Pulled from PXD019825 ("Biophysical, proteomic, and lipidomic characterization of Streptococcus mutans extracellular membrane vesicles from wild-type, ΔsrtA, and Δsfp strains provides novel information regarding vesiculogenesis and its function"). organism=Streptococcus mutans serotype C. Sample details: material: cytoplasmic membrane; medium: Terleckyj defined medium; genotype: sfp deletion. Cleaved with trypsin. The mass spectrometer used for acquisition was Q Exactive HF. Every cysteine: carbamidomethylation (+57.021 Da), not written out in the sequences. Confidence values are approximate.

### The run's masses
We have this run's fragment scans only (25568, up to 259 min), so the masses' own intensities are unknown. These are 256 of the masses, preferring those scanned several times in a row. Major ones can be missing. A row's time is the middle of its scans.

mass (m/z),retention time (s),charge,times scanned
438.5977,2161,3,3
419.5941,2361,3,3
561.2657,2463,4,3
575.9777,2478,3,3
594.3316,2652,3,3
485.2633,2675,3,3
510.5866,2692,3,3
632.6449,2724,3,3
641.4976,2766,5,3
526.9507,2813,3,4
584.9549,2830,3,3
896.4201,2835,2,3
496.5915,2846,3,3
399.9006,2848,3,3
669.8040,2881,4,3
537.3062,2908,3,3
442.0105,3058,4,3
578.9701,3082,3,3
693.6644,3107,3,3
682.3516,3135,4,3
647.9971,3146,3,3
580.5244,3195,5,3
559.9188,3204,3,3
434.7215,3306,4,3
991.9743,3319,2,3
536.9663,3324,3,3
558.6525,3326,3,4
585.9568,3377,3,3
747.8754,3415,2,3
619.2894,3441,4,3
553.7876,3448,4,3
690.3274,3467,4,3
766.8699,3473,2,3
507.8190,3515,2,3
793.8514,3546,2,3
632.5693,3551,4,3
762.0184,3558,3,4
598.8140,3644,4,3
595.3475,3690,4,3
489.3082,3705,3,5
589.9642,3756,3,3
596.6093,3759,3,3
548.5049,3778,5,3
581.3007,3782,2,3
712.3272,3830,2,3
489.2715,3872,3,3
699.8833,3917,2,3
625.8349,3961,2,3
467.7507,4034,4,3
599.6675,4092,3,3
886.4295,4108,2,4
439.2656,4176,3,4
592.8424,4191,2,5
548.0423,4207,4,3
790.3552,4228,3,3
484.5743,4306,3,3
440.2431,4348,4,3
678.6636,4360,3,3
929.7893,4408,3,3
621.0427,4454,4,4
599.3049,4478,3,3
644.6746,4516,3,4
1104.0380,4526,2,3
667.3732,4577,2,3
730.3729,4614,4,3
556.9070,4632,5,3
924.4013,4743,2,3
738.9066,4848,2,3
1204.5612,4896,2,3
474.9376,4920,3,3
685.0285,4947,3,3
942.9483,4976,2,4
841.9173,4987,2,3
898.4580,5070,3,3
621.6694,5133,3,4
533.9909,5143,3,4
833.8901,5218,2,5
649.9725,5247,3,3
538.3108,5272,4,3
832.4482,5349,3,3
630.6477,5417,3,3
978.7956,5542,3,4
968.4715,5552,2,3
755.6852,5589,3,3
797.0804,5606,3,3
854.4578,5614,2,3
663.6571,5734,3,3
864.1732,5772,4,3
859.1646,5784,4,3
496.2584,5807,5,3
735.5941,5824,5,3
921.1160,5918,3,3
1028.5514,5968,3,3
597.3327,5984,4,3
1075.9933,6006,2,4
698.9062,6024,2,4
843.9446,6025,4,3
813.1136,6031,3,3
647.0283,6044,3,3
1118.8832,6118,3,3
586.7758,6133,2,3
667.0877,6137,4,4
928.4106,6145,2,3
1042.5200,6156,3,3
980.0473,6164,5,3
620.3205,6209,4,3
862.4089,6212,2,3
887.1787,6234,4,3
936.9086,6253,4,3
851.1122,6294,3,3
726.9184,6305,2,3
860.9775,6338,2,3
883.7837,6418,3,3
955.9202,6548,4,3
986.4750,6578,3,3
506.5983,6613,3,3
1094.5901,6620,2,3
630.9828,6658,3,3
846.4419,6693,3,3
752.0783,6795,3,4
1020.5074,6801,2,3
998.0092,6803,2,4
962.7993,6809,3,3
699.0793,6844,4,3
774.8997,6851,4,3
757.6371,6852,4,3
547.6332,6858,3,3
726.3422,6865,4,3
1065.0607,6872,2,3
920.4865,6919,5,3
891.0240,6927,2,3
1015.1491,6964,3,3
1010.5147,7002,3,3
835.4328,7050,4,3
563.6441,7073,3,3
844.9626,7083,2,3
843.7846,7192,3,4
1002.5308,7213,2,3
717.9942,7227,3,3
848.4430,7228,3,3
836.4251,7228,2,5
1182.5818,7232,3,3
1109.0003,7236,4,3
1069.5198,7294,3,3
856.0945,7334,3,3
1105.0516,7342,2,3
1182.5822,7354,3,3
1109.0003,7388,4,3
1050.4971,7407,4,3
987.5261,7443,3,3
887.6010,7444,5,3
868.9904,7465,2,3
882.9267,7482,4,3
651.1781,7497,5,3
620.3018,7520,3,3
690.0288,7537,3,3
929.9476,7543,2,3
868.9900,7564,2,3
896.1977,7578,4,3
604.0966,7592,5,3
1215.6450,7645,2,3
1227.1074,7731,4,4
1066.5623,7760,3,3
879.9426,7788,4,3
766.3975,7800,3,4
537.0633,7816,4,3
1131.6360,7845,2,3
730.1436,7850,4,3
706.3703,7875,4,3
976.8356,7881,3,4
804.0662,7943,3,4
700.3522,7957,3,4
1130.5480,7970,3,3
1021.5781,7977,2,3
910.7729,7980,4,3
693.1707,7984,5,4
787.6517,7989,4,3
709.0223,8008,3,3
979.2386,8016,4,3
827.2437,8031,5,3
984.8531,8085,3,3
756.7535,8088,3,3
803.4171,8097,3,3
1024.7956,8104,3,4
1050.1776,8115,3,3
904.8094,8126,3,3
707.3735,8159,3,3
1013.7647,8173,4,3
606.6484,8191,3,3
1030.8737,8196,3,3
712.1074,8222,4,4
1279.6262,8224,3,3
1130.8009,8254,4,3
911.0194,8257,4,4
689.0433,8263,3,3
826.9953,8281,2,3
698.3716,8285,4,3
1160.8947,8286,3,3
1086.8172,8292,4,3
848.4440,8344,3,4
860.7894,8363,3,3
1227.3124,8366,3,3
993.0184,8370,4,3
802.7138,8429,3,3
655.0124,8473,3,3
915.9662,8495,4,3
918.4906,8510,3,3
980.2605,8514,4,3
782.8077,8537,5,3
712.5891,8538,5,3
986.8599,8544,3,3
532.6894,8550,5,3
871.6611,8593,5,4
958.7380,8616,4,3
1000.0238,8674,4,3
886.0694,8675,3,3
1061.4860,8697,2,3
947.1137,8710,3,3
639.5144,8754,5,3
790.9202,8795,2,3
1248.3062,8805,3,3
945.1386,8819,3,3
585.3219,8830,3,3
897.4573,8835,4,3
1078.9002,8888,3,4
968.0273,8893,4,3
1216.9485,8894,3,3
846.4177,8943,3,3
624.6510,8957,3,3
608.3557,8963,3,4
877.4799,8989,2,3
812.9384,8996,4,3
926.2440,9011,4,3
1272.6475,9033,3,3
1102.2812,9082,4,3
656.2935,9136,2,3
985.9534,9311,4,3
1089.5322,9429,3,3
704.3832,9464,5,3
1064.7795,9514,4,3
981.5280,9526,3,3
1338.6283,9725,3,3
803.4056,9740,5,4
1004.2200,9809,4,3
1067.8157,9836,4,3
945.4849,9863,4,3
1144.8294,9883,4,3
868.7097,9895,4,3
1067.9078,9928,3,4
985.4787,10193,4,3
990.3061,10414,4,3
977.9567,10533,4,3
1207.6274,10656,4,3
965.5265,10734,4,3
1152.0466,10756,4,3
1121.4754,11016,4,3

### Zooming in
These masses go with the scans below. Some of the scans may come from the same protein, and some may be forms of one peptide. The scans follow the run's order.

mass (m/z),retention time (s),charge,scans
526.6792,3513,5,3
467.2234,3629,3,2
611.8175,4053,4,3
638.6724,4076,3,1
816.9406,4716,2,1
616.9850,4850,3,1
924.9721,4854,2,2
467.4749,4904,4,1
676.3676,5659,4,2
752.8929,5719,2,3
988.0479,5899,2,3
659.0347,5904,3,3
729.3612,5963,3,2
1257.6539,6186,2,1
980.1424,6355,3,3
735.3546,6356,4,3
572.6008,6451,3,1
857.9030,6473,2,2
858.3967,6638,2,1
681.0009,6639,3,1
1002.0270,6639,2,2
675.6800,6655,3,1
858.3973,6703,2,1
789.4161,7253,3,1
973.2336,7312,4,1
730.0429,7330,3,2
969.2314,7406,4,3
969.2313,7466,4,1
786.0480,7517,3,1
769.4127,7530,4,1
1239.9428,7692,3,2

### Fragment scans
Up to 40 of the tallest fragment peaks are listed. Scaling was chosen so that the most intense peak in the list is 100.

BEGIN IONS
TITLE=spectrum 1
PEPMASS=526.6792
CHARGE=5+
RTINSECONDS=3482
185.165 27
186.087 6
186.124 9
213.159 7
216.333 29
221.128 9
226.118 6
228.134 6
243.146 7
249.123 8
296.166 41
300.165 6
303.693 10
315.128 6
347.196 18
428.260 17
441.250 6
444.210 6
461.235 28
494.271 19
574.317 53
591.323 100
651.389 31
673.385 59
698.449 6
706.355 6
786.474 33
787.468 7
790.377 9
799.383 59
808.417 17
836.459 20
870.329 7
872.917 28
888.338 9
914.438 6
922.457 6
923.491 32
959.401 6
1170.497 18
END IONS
Ranking:
1) GKNKPTFTPHTDTGDFVIVINAEK 90%
Peak annotations: 185.165 = internal VI-CO; 186.087 = internal NA; 186.124 = b2; 213.159 = internal VI; 221.128 = internal TF-CO; 228.134 = internal IN; 243.146 = internal KN; 249.123 = internal TF; 300.165 = b3; 315.128 = internal NAE; 347.196 = y3; 428.260 = b4; 444.210 = y4-NH3; 461.235 = y4; 574.317 = y5; 673.385 = y6; 786.474 = y7; 790.377 = b15-H2O 2+; 799.383 = b15 2+; 872.917 = b16 2+; 922.457 = b17 2+

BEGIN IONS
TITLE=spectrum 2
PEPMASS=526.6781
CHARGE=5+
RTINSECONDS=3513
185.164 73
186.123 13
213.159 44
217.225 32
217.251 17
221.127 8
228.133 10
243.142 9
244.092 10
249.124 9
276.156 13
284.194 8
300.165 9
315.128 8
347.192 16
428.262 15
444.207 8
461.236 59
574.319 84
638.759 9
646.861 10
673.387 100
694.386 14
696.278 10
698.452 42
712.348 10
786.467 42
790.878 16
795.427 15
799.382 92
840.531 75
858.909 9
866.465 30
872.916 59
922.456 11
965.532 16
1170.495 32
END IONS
The same precursor as scan 1. The peaks in common include scan 1's b15 2+, b16 2+, b17 2+, y3, y4, y5, y6 and y7.
Ranking:
1) GKNKPTFTPHTDTGDFVIVINAEK 90%
Peak annotations: 185.164 = internal VI-CO; 186.123 = b2; 213.159 = internal VI; 221.127 = internal TF-CO; 228.133 = internal IN; 249.124 = internal TF; 276.156 = y2; 300.165 = b3; 315.128 = internal NAE; 347.192 = y3; 428.262 = b4; 444.207 = y4-NH3; 461.236 = y4; 574.319 = y5; 673.387 = y6; 786.467 = y7; 790.878 = b15-NH3 2+; 799.382 = b15 2+; 872.916 = b16 2+; 922.456 = b17 2+

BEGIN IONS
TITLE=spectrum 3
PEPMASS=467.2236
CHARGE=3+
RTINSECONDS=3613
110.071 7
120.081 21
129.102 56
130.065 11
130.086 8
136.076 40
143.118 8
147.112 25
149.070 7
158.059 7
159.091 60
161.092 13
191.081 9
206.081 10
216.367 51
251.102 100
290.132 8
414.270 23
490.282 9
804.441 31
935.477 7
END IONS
Ranking:
1) DYWMDAKETLK 90%
Peak annotations: 129.102 = y1-H2O; 130.086 = y1-NH3; 136.076 = immonium Y; 147.112 = y1; 159.091 = immonium W; 251.102 = a2; 490.282 = y4; 804.441 = y7; 935.477 = y8

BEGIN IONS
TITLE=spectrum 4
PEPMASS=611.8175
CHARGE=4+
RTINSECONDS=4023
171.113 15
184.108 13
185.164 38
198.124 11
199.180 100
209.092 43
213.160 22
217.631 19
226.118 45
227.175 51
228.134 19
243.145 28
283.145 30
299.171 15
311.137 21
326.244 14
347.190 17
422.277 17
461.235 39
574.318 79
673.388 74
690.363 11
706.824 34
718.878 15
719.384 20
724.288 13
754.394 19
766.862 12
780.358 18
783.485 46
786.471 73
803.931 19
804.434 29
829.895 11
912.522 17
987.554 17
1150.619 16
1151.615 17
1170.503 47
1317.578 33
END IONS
Against scan 2, this peptide measures about 185.11 Da lighter. The peaks in common include that scan's y3, y4, y5, y6 and y7. Moved by the same mass, divided by the ion's charge: that scan's b4 to 243.145 (b2 here), b15 2+ to 706.824 (b13 2+ here), b16 2+ to 780.358 (b14 2+ here), b17 2+ to 829.895 (b15 2+ here).
Ranking:
1) NKPTFTPHTDTGDFVIVINAEK 90%
Peak annotations: 226.118 = b2-NH3; 243.145 = b2; 299.171 = internal INA; 326.244 = internal IVI; 347.190 = y3; 461.235 = y4; 574.318 = y5; 673.388 = y6; 706.824 = b13 2+; 780.358 = b14 2+; 786.471 = y7; 829.895 = b15 2+

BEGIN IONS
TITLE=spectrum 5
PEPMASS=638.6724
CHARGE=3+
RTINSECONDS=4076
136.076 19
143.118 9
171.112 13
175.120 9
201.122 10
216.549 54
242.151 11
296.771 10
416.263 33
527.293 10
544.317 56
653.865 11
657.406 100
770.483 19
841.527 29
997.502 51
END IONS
Ranking:
1) DENNKVSASQAILQGLAR 90%
Peak annotations: 143.118 = internal GL-CO; 171.112 = internal GL; 175.120 = y1; 242.151 = internal LQ; 416.263 = y4; 527.293 = y5-NH3; 544.317 = y5; 657.406 = y6; 770.483 = y7; 841.527 = y8

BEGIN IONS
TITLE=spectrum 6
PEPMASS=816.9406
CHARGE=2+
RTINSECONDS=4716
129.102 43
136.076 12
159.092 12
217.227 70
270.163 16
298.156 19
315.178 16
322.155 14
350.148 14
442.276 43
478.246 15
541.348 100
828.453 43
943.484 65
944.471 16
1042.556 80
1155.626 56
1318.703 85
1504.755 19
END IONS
Ranking:
1) KWYIVDATDVPLGR 99%
Peak annotations: 136.076 = immonium Y; 159.092 = immonium W; 298.156 = b2-NH3; 315.178 = b2; 322.155 = internal WY-CO; 350.148 = internal WY; 442.276 = y4; 478.246 = b3; 541.348 = y5; 828.453 = y8; 943.484 = y9; 1042.556 = y10; 1155.626 = y11; 1318.703 = y12; 1504.755 = y13

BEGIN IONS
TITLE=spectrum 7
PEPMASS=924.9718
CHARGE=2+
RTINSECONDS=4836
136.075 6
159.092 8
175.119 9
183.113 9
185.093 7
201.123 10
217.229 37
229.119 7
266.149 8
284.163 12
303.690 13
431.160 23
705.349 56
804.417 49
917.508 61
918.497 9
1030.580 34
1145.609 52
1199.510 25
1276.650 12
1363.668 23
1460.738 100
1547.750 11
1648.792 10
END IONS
Ranking:
1) VTTSPSMDILVSSNLER 99%
Peak annotations: 175.119 = y1; 183.113 = b2-H2O; 185.093 = internal SP; 201.123 = b2; 229.119 = internal DI; 284.163 = b3-H2O; 431.160 = internal PSMD; 705.349 = y6; 804.417 = y7; 917.508 = y8; 1030.580 = y9; 1145.609 = y10; 1276.650 = y11; 1363.668 = y12; 1460.738 = y13; 1547.750 = y14; 1648.792 = y15

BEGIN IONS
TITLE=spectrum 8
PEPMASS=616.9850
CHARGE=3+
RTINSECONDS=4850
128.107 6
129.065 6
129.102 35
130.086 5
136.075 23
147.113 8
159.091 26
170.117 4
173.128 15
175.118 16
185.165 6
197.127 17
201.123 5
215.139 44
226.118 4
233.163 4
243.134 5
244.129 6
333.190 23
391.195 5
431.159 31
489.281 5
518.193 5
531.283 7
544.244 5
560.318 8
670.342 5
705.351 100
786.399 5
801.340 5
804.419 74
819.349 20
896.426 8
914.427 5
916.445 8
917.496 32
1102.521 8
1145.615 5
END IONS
Same neutral mass as scan 7, in a different charge state and at about the same time. Shared peaks include that scan's b2, y1, y6, y7, y8 and y10.
Ranking:
1) VTTSPSMDILVSSNLER 99%
Peak annotations: 173.128 = a2; 175.118 = y1; 201.123 = b2; 215.139 = internal LE-CO; 243.134 = internal LE; 431.159 = internal PSMD; 531.283 = y4; 544.244 = internal PSMDI; 705.351 = y6; 786.399 = y7-H2O; 801.340 = b8-H2O; 804.419 = y7; 819.349 = b8; 914.427 = b9-H2O; 917.496 = y8; 1145.615 = y10

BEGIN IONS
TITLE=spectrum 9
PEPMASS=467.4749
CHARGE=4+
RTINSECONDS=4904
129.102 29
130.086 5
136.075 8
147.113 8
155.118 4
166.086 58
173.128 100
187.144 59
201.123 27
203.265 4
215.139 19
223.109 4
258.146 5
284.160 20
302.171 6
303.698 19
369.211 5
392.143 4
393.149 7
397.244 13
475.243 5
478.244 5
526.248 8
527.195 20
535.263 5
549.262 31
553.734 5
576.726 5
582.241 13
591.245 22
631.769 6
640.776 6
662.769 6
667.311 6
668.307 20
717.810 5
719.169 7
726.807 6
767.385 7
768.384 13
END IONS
Ranking:
1) TVTLATVGTTNPFSYEK, carrying a calcium ion in place of two protons (+37.947 Da) at an undetermined site 40%
Peak annotations: 129.102 = y1-H2O; 130.086 = y1-NH3; 136.075 = immonium Y; 147.113 = y1; 173.128 = a2; 187.144 = internal TL-CO; 201.123 = b2; 215.139 = internal TL; 258.146 = internal TVG; 284.160 = b3-H2O; 302.171 = b3; 397.244 = b4-H2O; 582.241 = y10-H2O 2+; 591.245 = y10 2+; 631.769 = y11-H2O 2+; 640.776 = y11 2+; 717.810 = y13-H2O 2+

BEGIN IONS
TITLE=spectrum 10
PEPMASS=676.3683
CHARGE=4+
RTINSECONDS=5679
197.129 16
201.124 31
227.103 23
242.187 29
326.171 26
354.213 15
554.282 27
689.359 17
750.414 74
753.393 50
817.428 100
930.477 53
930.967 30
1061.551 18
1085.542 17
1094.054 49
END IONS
Ranking:
1) LKVFVGSEHTHAAQQPEVLDITGLI 90%
Peak annotations: 227.103 = internal PE; 242.187 = b2; 326.171 = internal PEV; 554.282 = internal PEVLD; 689.359 = b13 2+; 753.393 = b14 2+; 817.428 = b15 2+; 930.477 = b17 2+; 1085.542 = b20-NH3 2+; 1094.054 = b20 2+

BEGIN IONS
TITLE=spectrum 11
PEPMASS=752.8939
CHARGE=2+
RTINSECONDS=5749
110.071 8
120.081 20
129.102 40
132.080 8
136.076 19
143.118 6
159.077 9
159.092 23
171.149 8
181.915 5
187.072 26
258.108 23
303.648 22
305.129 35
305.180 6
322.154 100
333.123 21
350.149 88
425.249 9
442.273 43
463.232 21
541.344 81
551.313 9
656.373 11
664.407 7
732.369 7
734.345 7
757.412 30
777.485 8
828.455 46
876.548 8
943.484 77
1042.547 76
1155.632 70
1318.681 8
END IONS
Compared with scan 6, this peptide measures about 128.09 Da lighter. The peaks in common include scan 6's y4, y5, y8, y9, y10 and y11. Shifted by that mass: that scan's b3 to 350.149 (b2 here).
Ranking:
1) WYIVDATDVPLGR 99%
Peak annotations: 136.076 = immonium Y; 159.077 = internal DA-CO; 159.092 = immonium W; 187.072 = internal DA; 322.154 = a2; 350.149 = b2; 425.249 = y4-NH3; 442.273 = y4; 463.232 = b3; 541.344 = y5; 656.373 = y6; 757.412 = y7; 828.455 = y8; 943.484 = y9; 1042.547 = y10; 1155.632 = y11

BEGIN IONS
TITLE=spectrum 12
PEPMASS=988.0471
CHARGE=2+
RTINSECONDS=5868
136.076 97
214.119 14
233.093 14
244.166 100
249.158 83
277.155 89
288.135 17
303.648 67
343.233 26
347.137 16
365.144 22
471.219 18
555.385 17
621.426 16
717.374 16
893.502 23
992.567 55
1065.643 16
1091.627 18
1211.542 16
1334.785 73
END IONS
Ranking:
1) YLYSNPTASNPLVLVVPK 90%
Peak annotations: 136.076 = immonium Y; 244.166 = y2; 249.158 = a2; 277.155 = b2; 343.233 = y3; 347.137 = internal YSN-H2O; 365.144 = internal YSN; 471.219 = internal PTASN; 555.385 = y5

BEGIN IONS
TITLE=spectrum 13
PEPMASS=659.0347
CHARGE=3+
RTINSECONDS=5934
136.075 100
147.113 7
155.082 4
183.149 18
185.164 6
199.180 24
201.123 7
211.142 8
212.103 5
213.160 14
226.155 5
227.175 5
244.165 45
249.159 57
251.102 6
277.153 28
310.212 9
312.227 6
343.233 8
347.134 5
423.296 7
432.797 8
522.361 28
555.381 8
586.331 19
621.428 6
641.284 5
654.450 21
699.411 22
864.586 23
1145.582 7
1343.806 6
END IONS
Same neutral mass as scan 12, in a different charge state. Shared peaks include that scan's b2, y2, y3 and y5.
Ranking:
1) YLYSNPTASNPLVLVVPK 90%
Peak annotations: 136.075 = immonium Y; 147.113 = y1; 183.149 = internal PL-CO; 185.164 = internal LV-CO; 211.142 = internal PL; 212.103 = internal NP; 213.160 = internal LV; 226.155 = y2-H2O; 244.165 = y2; 249.159 = a2; 251.102 = internal YS; 277.153 = b2; 310.212 = internal PLV; 312.227 = internal VLV; 343.233 = y3; 423.296 = internal PLVL; 432.797 = y8 2+; 522.361 = internal PLVLV; 555.381 = y5; 621.428 = internal PLVLVV; 641.284 = b5; 654.450 = y6; 864.586 = y8

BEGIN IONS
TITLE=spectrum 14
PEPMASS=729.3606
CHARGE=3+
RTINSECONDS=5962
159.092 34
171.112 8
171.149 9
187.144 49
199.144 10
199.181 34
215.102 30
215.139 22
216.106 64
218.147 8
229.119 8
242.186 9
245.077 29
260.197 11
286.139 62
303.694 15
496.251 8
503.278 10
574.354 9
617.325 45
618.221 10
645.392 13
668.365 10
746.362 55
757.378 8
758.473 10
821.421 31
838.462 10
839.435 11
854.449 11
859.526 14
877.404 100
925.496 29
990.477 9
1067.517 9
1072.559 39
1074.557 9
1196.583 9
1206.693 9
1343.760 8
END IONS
Ranking:
1) ETLKYGFIDEIMENNELK 90%
Peak annotations: 242.186 = y2-H2O; 260.197 = y2; 496.251 = internal KYGF; 503.278 = y4; 617.325 = y5; 746.362 = y6; 821.421 = b7-H2O; 839.435 = b7; 877.404 = y7; 990.477 = y8; 1196.583 = b10

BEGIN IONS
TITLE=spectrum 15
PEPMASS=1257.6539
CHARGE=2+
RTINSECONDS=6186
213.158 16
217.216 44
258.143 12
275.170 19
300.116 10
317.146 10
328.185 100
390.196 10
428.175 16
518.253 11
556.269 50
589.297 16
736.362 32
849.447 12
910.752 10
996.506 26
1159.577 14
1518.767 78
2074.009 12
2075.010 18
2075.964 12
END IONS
Ranking:
1) VIDLPSDQKPYVYFIFAQDQK 99%
Peak annotations: 213.158 = b2; 258.143 = y2-NH3; 275.170 = y2; 300.116 = internal PSD; 328.185 = b3; 390.196 = y3; 428.175 = internal PSDQ; 518.253 = y4; 556.269 = internal PSDQK; 589.297 = y5; 736.362 = y6; 849.447 = y7; 996.506 = y8; 1159.577 = y9; 1518.767 = b13; 2074.009 = y17; 2075.010 = y17 13C

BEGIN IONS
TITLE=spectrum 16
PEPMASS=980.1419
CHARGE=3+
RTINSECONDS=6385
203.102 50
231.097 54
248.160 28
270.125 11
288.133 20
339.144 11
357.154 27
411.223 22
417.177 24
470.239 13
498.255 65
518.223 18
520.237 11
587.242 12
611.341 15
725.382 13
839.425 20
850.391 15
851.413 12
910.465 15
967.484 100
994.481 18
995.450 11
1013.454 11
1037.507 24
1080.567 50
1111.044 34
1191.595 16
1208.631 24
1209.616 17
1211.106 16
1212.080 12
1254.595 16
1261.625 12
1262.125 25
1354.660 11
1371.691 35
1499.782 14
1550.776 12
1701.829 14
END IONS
Ranking:
1) TEWTSIFSGLDSDKYQIGANNISYTK 99%
Peak annotations: 203.102 = a2; 231.097 = b2; 248.160 = y2; 270.125 = internal WT-H2O; 288.133 = internal WT; 357.154 = internal GANN; 411.223 = y3; 417.177 = b3; 498.255 = y4; 518.223 = b4; 587.242 = b5-H2O; 611.341 = y5; 725.382 = y6; 839.425 = y7; 910.465 = y8; 967.484 = y9; 1037.507 = y19 2+; 1080.567 = y10; 1111.044 = y20 2+; 1191.595 = y11-NH3; 1208.631 = y11; 1211.106 = y22 2+; 1212.080 = b22-H2O 2+; 1261.625 = y23 2+; 1262.125 = y23 2+ 13C; 1354.660 = y24 2+; 1371.691 = y12; 1499.782 = y13; 1701.829 = y15

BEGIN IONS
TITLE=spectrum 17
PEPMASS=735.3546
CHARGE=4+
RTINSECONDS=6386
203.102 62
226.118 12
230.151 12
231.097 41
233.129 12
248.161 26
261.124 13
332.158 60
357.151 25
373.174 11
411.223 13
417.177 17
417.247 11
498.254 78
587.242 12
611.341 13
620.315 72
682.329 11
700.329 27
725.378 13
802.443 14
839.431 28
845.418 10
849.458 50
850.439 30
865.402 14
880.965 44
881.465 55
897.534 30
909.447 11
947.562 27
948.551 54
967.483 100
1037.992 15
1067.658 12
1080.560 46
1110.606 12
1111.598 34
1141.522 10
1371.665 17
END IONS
Same neutral mass as scan 16, at another charge and at about the same time. The peaks in common include that scan's y3, y4, y5, y6, y7, y9, y10 and y12.
Ranking:
1) TEWTSIFSGLDSDKYQIGANNISYTK 90%
Peak annotations: 203.102 = a2; 230.151 = y2-H2O; 231.097 = b2; 248.161 = y2; 357.151 = internal GANN; 411.223 = y3; 417.177 = b3; 498.254 = y4; 587.242 = b5-H2O; 611.341 = y5; 700.329 = b6-H2O; 725.378 = y6; 839.431 = y7; 865.402 = b7; 967.483 = y9; 1080.560 = y10; 1371.665 = y12

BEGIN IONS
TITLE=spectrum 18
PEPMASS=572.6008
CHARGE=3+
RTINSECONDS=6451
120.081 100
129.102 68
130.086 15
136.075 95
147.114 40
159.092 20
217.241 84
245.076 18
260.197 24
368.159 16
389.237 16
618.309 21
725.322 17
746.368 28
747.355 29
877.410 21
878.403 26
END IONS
Ranking:
1) YGFIDEIMENN(deam)ELK 65%
2) YGFIDEIMEN(deam)NELK 30%
The fragments leave the site open.
Peak annotations (best match): 120.081 = immonium F; 129.102 = y1-H2O; 130.086 = y1-NH3; 136.075 = immonium Y; 147.114 = y1; 245.076 = internal DE; 260.197 = y2; 368.159 = b3; 389.237 = y3; 618.309 = y5; 725.322 = b6; 747.355 = y6; 878.403 = y7

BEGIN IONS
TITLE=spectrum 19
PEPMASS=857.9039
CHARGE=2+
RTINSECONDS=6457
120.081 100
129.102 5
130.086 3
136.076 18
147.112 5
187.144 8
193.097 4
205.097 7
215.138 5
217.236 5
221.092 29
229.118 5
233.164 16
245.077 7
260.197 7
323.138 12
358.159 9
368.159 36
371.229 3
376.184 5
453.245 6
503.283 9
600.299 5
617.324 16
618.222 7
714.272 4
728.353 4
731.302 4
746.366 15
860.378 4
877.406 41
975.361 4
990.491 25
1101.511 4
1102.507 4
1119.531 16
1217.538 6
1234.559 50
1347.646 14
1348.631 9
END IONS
Relative to scan 14, the neutral mass is about 471.27 Da lighter. The peaks in common include scan 14's y2, y4, y5, y6, y7 and y8. Moved by the same mass: scan 14's b7 to 368.159 (b3 here).
Ranking:
1) YGFIDEIMENNELK 99%
Peak annotations: 120.081 = immonium F; 129.102 = y1-H2O; 130.086 = y1-NH3; 136.076 = immonium Y; 147.112 = y1; 193.097 = a2; 205.097 = internal GF; 221.092 = b2; 229.118 = internal ID; 245.077 = internal DE; 260.197 = y2; 358.159 = internal IDE; 368.159 = b3; 371.229 = y3-H2O; 376.184 = internal FID; 503.283 = y4; 600.299 = y5-NH3; 617.324 = y5; 728.353 = y6-H2O; 746.366 = y6; 860.378 = y7-NH3; 877.406 = y7; 990.491 = y8; 1102.507 = y9-NH3; 1119.531 = y9; 1217.538 = y10-NH3; 1234.559 = y10; 1347.646 = y11

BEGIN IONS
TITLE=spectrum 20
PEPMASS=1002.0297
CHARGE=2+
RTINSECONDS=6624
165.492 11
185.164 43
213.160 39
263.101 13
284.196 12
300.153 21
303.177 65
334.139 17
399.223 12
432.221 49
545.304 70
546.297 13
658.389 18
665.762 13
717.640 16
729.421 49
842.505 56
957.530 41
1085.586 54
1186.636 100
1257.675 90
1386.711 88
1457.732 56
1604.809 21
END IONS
Ranking:
1) VLADFAEATQDIAIIEQR 99%
Peak annotations: 185.164 = a2; 213.160 = b2; 263.101 = internal DF; 284.196 = b3; 300.153 = internal LAD; 303.177 = y2; 334.139 = internal ADF; 399.223 = b4; 432.221 = y3; 545.304 = y4; 546.297 = b5; 658.389 = y5; 729.421 = y6; 842.505 = y7; 957.530 = y8; 1085.586 = y9; 1186.636 = y10; 1257.675 = y11; 1386.711 = y12; 1457.732 = y13; 1604.809 = y14

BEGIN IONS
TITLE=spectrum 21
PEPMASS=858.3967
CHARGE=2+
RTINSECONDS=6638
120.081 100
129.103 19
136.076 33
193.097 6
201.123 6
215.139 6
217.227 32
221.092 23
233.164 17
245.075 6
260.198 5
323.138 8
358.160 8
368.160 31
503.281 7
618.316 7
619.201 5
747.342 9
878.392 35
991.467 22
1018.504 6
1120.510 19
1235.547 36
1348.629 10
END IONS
Relative to scan 19, the neutral mass is about 0.99 Da heavier. Shared peaks include that scan's b2, b3, y2 and y4. Shifted by that mass: that scan's y5 to 618.316, y6 to 747.342, y7 to 878.392, y8 to 991.467, y9 to 1120.510.
Ranking:
1) YGFIDEIMEN(deam)NELK 95%
Peak annotations: 120.081 = immonium F; 129.103 = y1-H2O; 136.076 = immonium Y; 193.097 = a2; 221.092 = b2; 245.075 = internal DE; 260.198 = y2; 358.160 = internal IDE; 368.160 = b3; 503.281 = y4; 618.316 = y5; 747.342 = y6; 878.392 = y7; 991.467 = y8; 1120.510 = y9; 1235.547 = y10; 1348.629 = y11

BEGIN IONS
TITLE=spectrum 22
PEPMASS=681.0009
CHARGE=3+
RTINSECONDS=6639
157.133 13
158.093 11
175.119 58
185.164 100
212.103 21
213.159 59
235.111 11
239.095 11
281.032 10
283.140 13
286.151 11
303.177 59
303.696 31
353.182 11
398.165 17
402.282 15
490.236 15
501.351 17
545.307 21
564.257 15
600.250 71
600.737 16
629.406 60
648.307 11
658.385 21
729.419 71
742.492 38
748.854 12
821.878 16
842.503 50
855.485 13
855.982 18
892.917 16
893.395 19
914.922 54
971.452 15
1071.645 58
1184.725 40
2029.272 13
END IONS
Compared with scan 20, the neutral mass is about 37.94 Da heavier. Recurring here: scan 20's b2, y2, y4, y5, y6 and y7.
Ranking:
1) VLADFAEATQDIAIIEQR with a calcium ion in place of two protons (+37.947 Da); the site is not settled 90%
Peak annotations: 158.093 = y1-NH3; 175.119 = y1; 185.164 = a2; 213.159 = b2; 286.151 = y2-NH3; 303.177 = y2; 545.307 = y4; 648.307 = y11 2+; 658.385 = y5; 729.419 = y6; 821.878 = y14 2+; 842.503 = y7; 914.922 = y16 2+; 971.452 = y17 2+

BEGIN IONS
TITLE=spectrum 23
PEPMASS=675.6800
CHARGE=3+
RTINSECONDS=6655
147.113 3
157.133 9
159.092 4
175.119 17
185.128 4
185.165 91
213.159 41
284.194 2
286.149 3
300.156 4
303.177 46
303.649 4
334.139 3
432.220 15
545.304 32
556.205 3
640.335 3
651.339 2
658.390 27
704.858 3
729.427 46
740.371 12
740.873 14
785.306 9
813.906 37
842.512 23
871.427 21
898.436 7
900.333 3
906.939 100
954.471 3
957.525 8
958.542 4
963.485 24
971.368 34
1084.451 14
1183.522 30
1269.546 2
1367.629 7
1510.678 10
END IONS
Relative to scan 20, the neutral mass is about 21.97 Da heavier. Recurring here: scan 20's b3, y2, y3, y4, y5, y6, y7 and y8.
Ranking:
1) VLADFAEATQDIAIIEQR and a sodium ion in place of a proton (+21.982 Da), position not fixed by the fragments 90%
Peak annotations: 157.133 = internal LA-CO; 175.119 = y1; 185.128 = internal LA; 185.165 = a2; 213.159 = b2; 284.194 = b3; 286.149 = y2-NH3; 300.156 = internal LAD; 303.177 = y2; 334.139 = internal ADF; 432.220 = y3; 545.304 = y4; 658.390 = y5; 704.858 = y12 2+; 729.427 = y6; 740.371 = y13 2+; 740.873 = y13 2+ 13C; 813.906 = y14 2+; 842.512 = y7; 871.427 = y15 2+; 898.436 = y16-NH3 2+; 906.939 = y16 2+; 954.471 = y17-H2O 2+; 957.525 = y8; 963.485 = y17 2+; 1183.522 = b11; 1367.629 = b13

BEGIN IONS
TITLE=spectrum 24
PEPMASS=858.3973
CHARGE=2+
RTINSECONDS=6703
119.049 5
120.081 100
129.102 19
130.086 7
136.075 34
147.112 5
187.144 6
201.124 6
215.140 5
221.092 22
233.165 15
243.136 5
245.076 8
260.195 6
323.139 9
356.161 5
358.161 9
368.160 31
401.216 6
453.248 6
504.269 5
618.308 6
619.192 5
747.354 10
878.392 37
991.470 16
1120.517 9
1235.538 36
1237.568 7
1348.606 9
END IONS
The same precursor as scan 21. A modification may sit on another residue here, which would move the fragments between the two sites. The peaks in common include that scan's y2, y5, y6, y7, y8, y9, y10 and y11.
Ranking:
1) YGFIDEIMENN(deam)ELK 80%
2) YGFIDEIMEN(deam)NELK 15%
The fragments leave the site open.
Peak annotations (best match): 120.081 = immonium F; 129.102 = y1-H2O; 130.086 = y1-NH3; 136.075 = immonium Y; 147.112 = y1; 215.140 = internal EI-CO; 221.092 = b2; 243.136 = internal EI; 245.076 = internal DE; 260.195 = y2; 358.161 = internal IDE; 368.160 = b3; 504.269 = y4; 618.308 = y5; 747.354 = y6; 878.392 = y7; 991.470 = y8; 1120.517 = y9; 1235.538 = y10; 1348.606 = y11

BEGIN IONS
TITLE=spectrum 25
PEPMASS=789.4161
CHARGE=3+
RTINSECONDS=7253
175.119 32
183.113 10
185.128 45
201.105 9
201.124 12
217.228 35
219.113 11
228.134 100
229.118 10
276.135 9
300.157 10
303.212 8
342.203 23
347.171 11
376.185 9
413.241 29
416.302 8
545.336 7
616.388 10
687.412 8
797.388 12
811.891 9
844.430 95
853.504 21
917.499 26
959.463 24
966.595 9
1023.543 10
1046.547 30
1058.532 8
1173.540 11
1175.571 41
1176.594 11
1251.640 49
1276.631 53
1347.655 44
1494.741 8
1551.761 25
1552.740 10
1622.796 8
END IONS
Ranking:
1) AILDLFAAGFATEEETAAEIKR 99%
Peak annotations: 175.119 = y1; 185.128 = b2; 201.124 = internal LD-CO; 219.113 = internal FA; 229.118 = internal LD; 276.135 = internal AGF; 303.212 = y2; 342.203 = internal ILD; 347.171 = internal FAAG; 376.185 = internal DLF; 413.241 = b4; 416.302 = y3; 545.336 = y4; 616.388 = y5; 687.412 = y6; 811.891 = y15 2+; 917.499 = y8; 1046.547 = y9; 1175.571 = y10; 1276.631 = y11; 1347.655 = y12; 1494.741 = y13; 1551.761 = y14; 1622.796 = y15
Looks chimeric with: LNLKLDGVINIDVDPACLVER, 3+, precursor 789.43. Ions: 228.134 = b2; 844.430 = y7; 959.463 = y8; 966.595 = b9; 1058.532 = y9

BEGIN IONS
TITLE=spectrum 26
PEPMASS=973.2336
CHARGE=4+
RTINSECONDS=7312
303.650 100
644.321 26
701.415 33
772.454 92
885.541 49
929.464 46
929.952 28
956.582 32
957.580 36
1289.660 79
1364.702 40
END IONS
Ranking:
1) RFM(ox)LPNAEYLIHQPMGGTGGGTQQSDMAIAAEQLLK 55%
Peak annotations: 644.321 = b5-NH3; 701.415 = y6; 772.454 = y7; 885.541 = y8; 929.464 = b15 2+; 956.582 = y9; 957.580 = y9 13C; 1289.660 = y12; 1364.702 = b11

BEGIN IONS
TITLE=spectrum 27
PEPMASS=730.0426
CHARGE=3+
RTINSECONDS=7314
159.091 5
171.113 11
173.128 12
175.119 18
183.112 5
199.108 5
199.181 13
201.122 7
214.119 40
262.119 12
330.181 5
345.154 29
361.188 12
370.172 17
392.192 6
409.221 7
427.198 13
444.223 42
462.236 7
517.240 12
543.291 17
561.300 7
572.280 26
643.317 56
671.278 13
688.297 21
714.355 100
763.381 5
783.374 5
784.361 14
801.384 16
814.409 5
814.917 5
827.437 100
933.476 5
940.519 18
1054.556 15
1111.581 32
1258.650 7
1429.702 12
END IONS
Ranking:
1) VNFTVPTGNFGNILAAYYAR 99%
Peak annotations: 171.113 = internal PT-CO; 173.128 = internal TV-CO; 175.119 = y1; 183.112 = internal TV-H2O; 199.108 = internal PT; 201.122 = internal TV; 214.119 = b2; 262.119 = internal NF; 361.188 = b3; 370.172 = internal PTGN; 392.192 = y3-NH3; 409.221 = y3; 444.223 = b4-H2O; 462.236 = b4; 517.240 = internal PTGNF; 543.291 = b5-H2O; 561.300 = b5; 572.280 = y4; 643.317 = y5; 714.355 = y6; 814.409 = y15 2+; 814.917 = y15 2+ 13C; 827.437 = y7; 940.519 = y8; 1054.556 = y9; 1111.581 = y10; 1258.650 = y11; 1429.702 = y13

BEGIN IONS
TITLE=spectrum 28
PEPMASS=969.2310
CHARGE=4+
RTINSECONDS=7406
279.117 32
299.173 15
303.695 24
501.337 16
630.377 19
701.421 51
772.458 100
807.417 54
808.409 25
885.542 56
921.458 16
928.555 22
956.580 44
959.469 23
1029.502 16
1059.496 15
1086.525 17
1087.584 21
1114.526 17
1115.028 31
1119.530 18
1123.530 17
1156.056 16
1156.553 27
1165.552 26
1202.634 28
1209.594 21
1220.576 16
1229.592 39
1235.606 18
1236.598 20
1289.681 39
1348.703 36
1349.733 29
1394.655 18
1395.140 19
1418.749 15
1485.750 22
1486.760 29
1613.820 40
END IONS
Ranking:
1) RFMLPNAEYLIHQPMGGTGGGTQQSDMAIAAEQLLK 90%
Peak annotations: 279.117 = internal FM; 501.337 = y4; 630.377 = y5; 701.421 = y6; 772.458 = y7; 807.417 = b13 2+; 885.542 = y8; 921.458 = b15 2+; 956.580 = y9; 959.469 = b8; 1114.526 = b21 2+; 1115.028 = b21 2+ 13C; 1156.056 = b22-H2O 2+; 1156.553 = b22-NH3 2+; 1202.634 = y11; 1220.576 = b23-NH3 2+; 1235.606 = b10; 1236.598 = b10 13C; 1289.681 = y12; 1348.703 = b11; 1485.750 = b12; 1486.760 = b12 13C; 1613.820 = b13

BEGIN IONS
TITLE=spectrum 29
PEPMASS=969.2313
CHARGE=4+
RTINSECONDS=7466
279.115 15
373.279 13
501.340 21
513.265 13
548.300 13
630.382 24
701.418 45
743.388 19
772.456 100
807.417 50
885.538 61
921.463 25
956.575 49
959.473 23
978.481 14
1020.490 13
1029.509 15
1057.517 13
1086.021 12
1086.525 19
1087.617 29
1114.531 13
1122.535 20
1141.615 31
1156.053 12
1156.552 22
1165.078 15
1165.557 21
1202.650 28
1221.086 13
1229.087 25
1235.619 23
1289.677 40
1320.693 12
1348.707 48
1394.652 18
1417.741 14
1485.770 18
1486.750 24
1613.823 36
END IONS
Same precursor as scan 28. Shared peaks include scan 28's y4, y5, y6, y7, y8, y9, y11 and y12.
Ranking:
1) RFMLPNAEYLIHQPMGGTGGGTQQSDMAIAAEQLLK 99%
Peak annotations: 279.115 = internal FM; 373.279 = y3; 501.340 = y4; 548.300 = b4; 630.382 = y5; 701.418 = y6; 743.388 = b12 2+; 772.456 = y7; 807.417 = b13 2+; 885.538 = y8; 921.463 = b15 2+; 956.575 = y9; 959.473 = b8; 978.481 = b17 2+; 1020.490 = b18-NH3 2+; 1057.517 = b19 2+; 1086.021 = b20 2+; 1086.525 = b20 2+ 13C; 1087.617 = y10; 1114.531 = b21 2+; 1122.535 = b9; 1156.053 = b22-H2O 2+; 1156.552 = b22-NH3 2+; 1165.078 = b22 2+; 1202.650 = y11; 1229.087 = b23 2+; 1235.619 = b10; 1289.677 = y12; 1348.707 = b11; 1417.741 = y13; 1485.770 = b12; 1613.823 = b13

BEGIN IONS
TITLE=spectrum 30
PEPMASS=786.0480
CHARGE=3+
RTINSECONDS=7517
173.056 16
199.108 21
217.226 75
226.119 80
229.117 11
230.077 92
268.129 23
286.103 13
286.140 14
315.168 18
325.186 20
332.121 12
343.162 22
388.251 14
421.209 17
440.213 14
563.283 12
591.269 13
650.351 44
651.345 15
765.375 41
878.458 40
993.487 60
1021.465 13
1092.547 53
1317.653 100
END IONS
Ranking:
1) DGGLFTPTSYPQVDLDFDQLK 99%
Peak annotations: 173.056 = b2; 199.108 = internal TP; 226.119 = internal PQ; 229.117 = internal DL; 230.077 = b3; 268.129 = internal PTS-H2O; 286.140 = internal PTS; 315.168 = a4; 325.186 = internal PQV; 343.162 = b4; 388.251 = y3; 440.213 = internal PQVD; 563.283 = a6; 591.269 = b6; 650.351 = y5; 765.375 = y6; 878.458 = y7; 993.487 = y8; 1021.465 = b10-H2O; 1092.547 = y9; 1317.653 = y11

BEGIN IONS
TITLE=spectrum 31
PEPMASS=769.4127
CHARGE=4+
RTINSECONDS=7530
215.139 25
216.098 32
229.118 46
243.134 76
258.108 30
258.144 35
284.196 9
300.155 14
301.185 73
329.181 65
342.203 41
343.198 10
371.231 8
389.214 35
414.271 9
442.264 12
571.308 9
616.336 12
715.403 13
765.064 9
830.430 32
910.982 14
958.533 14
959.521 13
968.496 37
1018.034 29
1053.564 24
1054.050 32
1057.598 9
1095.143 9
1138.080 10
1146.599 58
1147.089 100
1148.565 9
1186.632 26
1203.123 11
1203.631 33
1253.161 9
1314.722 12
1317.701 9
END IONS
Ranking: unassigned

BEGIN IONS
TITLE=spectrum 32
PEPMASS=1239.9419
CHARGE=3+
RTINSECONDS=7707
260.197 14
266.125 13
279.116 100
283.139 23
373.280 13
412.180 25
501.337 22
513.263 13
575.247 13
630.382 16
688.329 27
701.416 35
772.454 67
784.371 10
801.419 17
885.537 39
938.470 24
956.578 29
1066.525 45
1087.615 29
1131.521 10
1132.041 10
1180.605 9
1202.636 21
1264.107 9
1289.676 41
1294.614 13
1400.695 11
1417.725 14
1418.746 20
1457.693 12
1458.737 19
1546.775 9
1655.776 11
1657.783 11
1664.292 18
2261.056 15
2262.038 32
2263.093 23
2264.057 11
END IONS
Against scan 28, the neutral mass is about 156.09 Da lighter. Recurring here: scan 28's y4, y5, y6, y7, y8, y9, y11 and y12.
Ranking:
1) FMLPNAEYLIHQPMGGTGGGTQQSDMAIAAEQLLK 90%
Peak annotations: 260.197 = y2; 266.125 = internal HQ; 279.116 = b2; 283.139 = internal PNA; 373.280 = y3; 412.180 = internal PNAE; 501.337 = y4; 575.247 = internal PNAEY; 630.382 = y5; 688.329 = internal PNAEYL; 701.416 = y6; 772.454 = y7; 885.537 = y8; 956.578 = y9; 1087.615 = y10; 1202.636 = y11; 1289.676 = y12; 1400.695 = y13-NH3; 1417.725 = y13; 2261.056 = y23

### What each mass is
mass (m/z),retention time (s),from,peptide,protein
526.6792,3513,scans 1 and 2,GKNKPTFTPHTDTGDFVIVINAEK,rplM
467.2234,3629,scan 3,DYWMDAKETLK,clpP
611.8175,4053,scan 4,NKPTFTPHTDTGDFVIVINAEK,rplM
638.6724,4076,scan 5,DENNKVSASQAILQGLAR,a variant or close relative of thrC
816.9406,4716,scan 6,KWYIVDATDVPLGR,rplM
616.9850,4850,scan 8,VTTSPSMDILVSSNLER,thrC
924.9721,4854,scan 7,VTTSPSMDILVSSNLER,thrC
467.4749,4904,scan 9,TVTLATVGTTNPFSYEK with a calcium ion in place of two protons (+37.947 Da) (unlocalised) (only a guess),"Amino acid ABC transporter substrate-binding protein (A0AAX1K2E1), if the peptide is right"
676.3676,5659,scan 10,LKVFVGSEHTHAAQQPEVLDITGLI,rplM
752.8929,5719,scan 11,WYIVDATDVPLGR,rplM
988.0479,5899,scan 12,YLYSNPTASNPLVLVVPK,Amino acid ABC transporter substrate-binding protein (A0AAX1K2E1)
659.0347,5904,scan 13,YLYSNPTASNPLVLVVPK,Amino acid ABC transporter substrate-binding protein (A0AAX1K2E1)
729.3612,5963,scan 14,ETLKYGFIDEIMENNELK,clpP
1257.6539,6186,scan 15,VIDLPSDQKPYVYFIFAQDQK,Amino acid ABC transporter substrate-binding protein (A0AAX1K2E1)
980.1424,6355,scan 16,TEWTSIFSGLDSDKYQIGANNISYTK,Amino acid ABC transporter substrate-binding protein (A0AAX1K2E1)
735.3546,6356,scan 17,TEWTSIFSGLDSDKYQIGANNISYTK,Amino acid ABC transporter substrate-binding protein (A0AAX1K2E1)
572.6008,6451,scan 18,YGFIDEIMENN(deam)ELK (site uncertain),clpP
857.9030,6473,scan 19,YGFIDEIMENNELK,clpP
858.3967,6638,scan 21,YGFIDEIMEN(deam)NELK,clpP
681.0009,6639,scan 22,"VLADFAEATQDIAIIEQR and a calcium ion in place of two protons (+37.947 Da), position not fixed by the fragments",infC
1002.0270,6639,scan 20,VLADFAEATQDIAIIEQR,infC
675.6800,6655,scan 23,"VLADFAEATQDIAIIEQR and a sodium ion in place of a proton (+21.982 Da), position not fixed by the fragments",infC
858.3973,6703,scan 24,YGFIDEIMENN(deam)ELK (site uncertain),clpP
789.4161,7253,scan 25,AILDLFAAGFATEEETAAEIKR,thrC
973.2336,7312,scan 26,RFM(ox)LPNAEYLIHQPMGGTGGGTQQSDMAIAAEQLLK (uncertain),"clpP, if the peptide is right"
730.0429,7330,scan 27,VNFTVPTGNFGNILAAYYAR,thrC
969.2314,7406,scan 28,RFMLPNAEYLIHQPMGGTGGGTQQSDMAIAAEQLLK,clpP
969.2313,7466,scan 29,RFMLPNAEYLIHQPMGGTGGGTQQSDMAIAAEQLLK,clpP
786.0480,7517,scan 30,DGGLFTPTSYPQVDLDFDQLK,thrC
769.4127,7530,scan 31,unknown,-
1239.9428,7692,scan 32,FMLPNAEYLIHQPMGGTGGGTQQSDMAIAAEQLLK,clpP

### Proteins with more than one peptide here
- Scans 1, 2, 4, 6, 10 and 11: 5 peptides of Large ribosomal subunit protein uL13 (rplM, A0AAX1K2P0). These scans cover residues 16-29, 40-63 and 124-148 of its 148 residues.
- Scans 3, 14, 18, 19, 21, 24, 28, 29 and 32: 5 peptides of ATP-dependent Clp protease proteolytic subunit (clpP, Q8DST7). These scans cover residues 110-145 and 172-196 of its 196 residues. Scan 26 may belong here too.
- Scans 5, 7, 8, 25, 27 and 30: 5 peptides of Threonine synthase (thrC, Q8DWH9) or of its close relatives.
- Scans 12, 13, 15, 16 and 17: 3 peptides of Amino acid ABC transporter substrate-binding protein (IGS65_008915, A0AAX1K2E1). These scans cover residues 76-101, 107-124 and 208-228 of its 267 residues. Scan 9 may belong here too.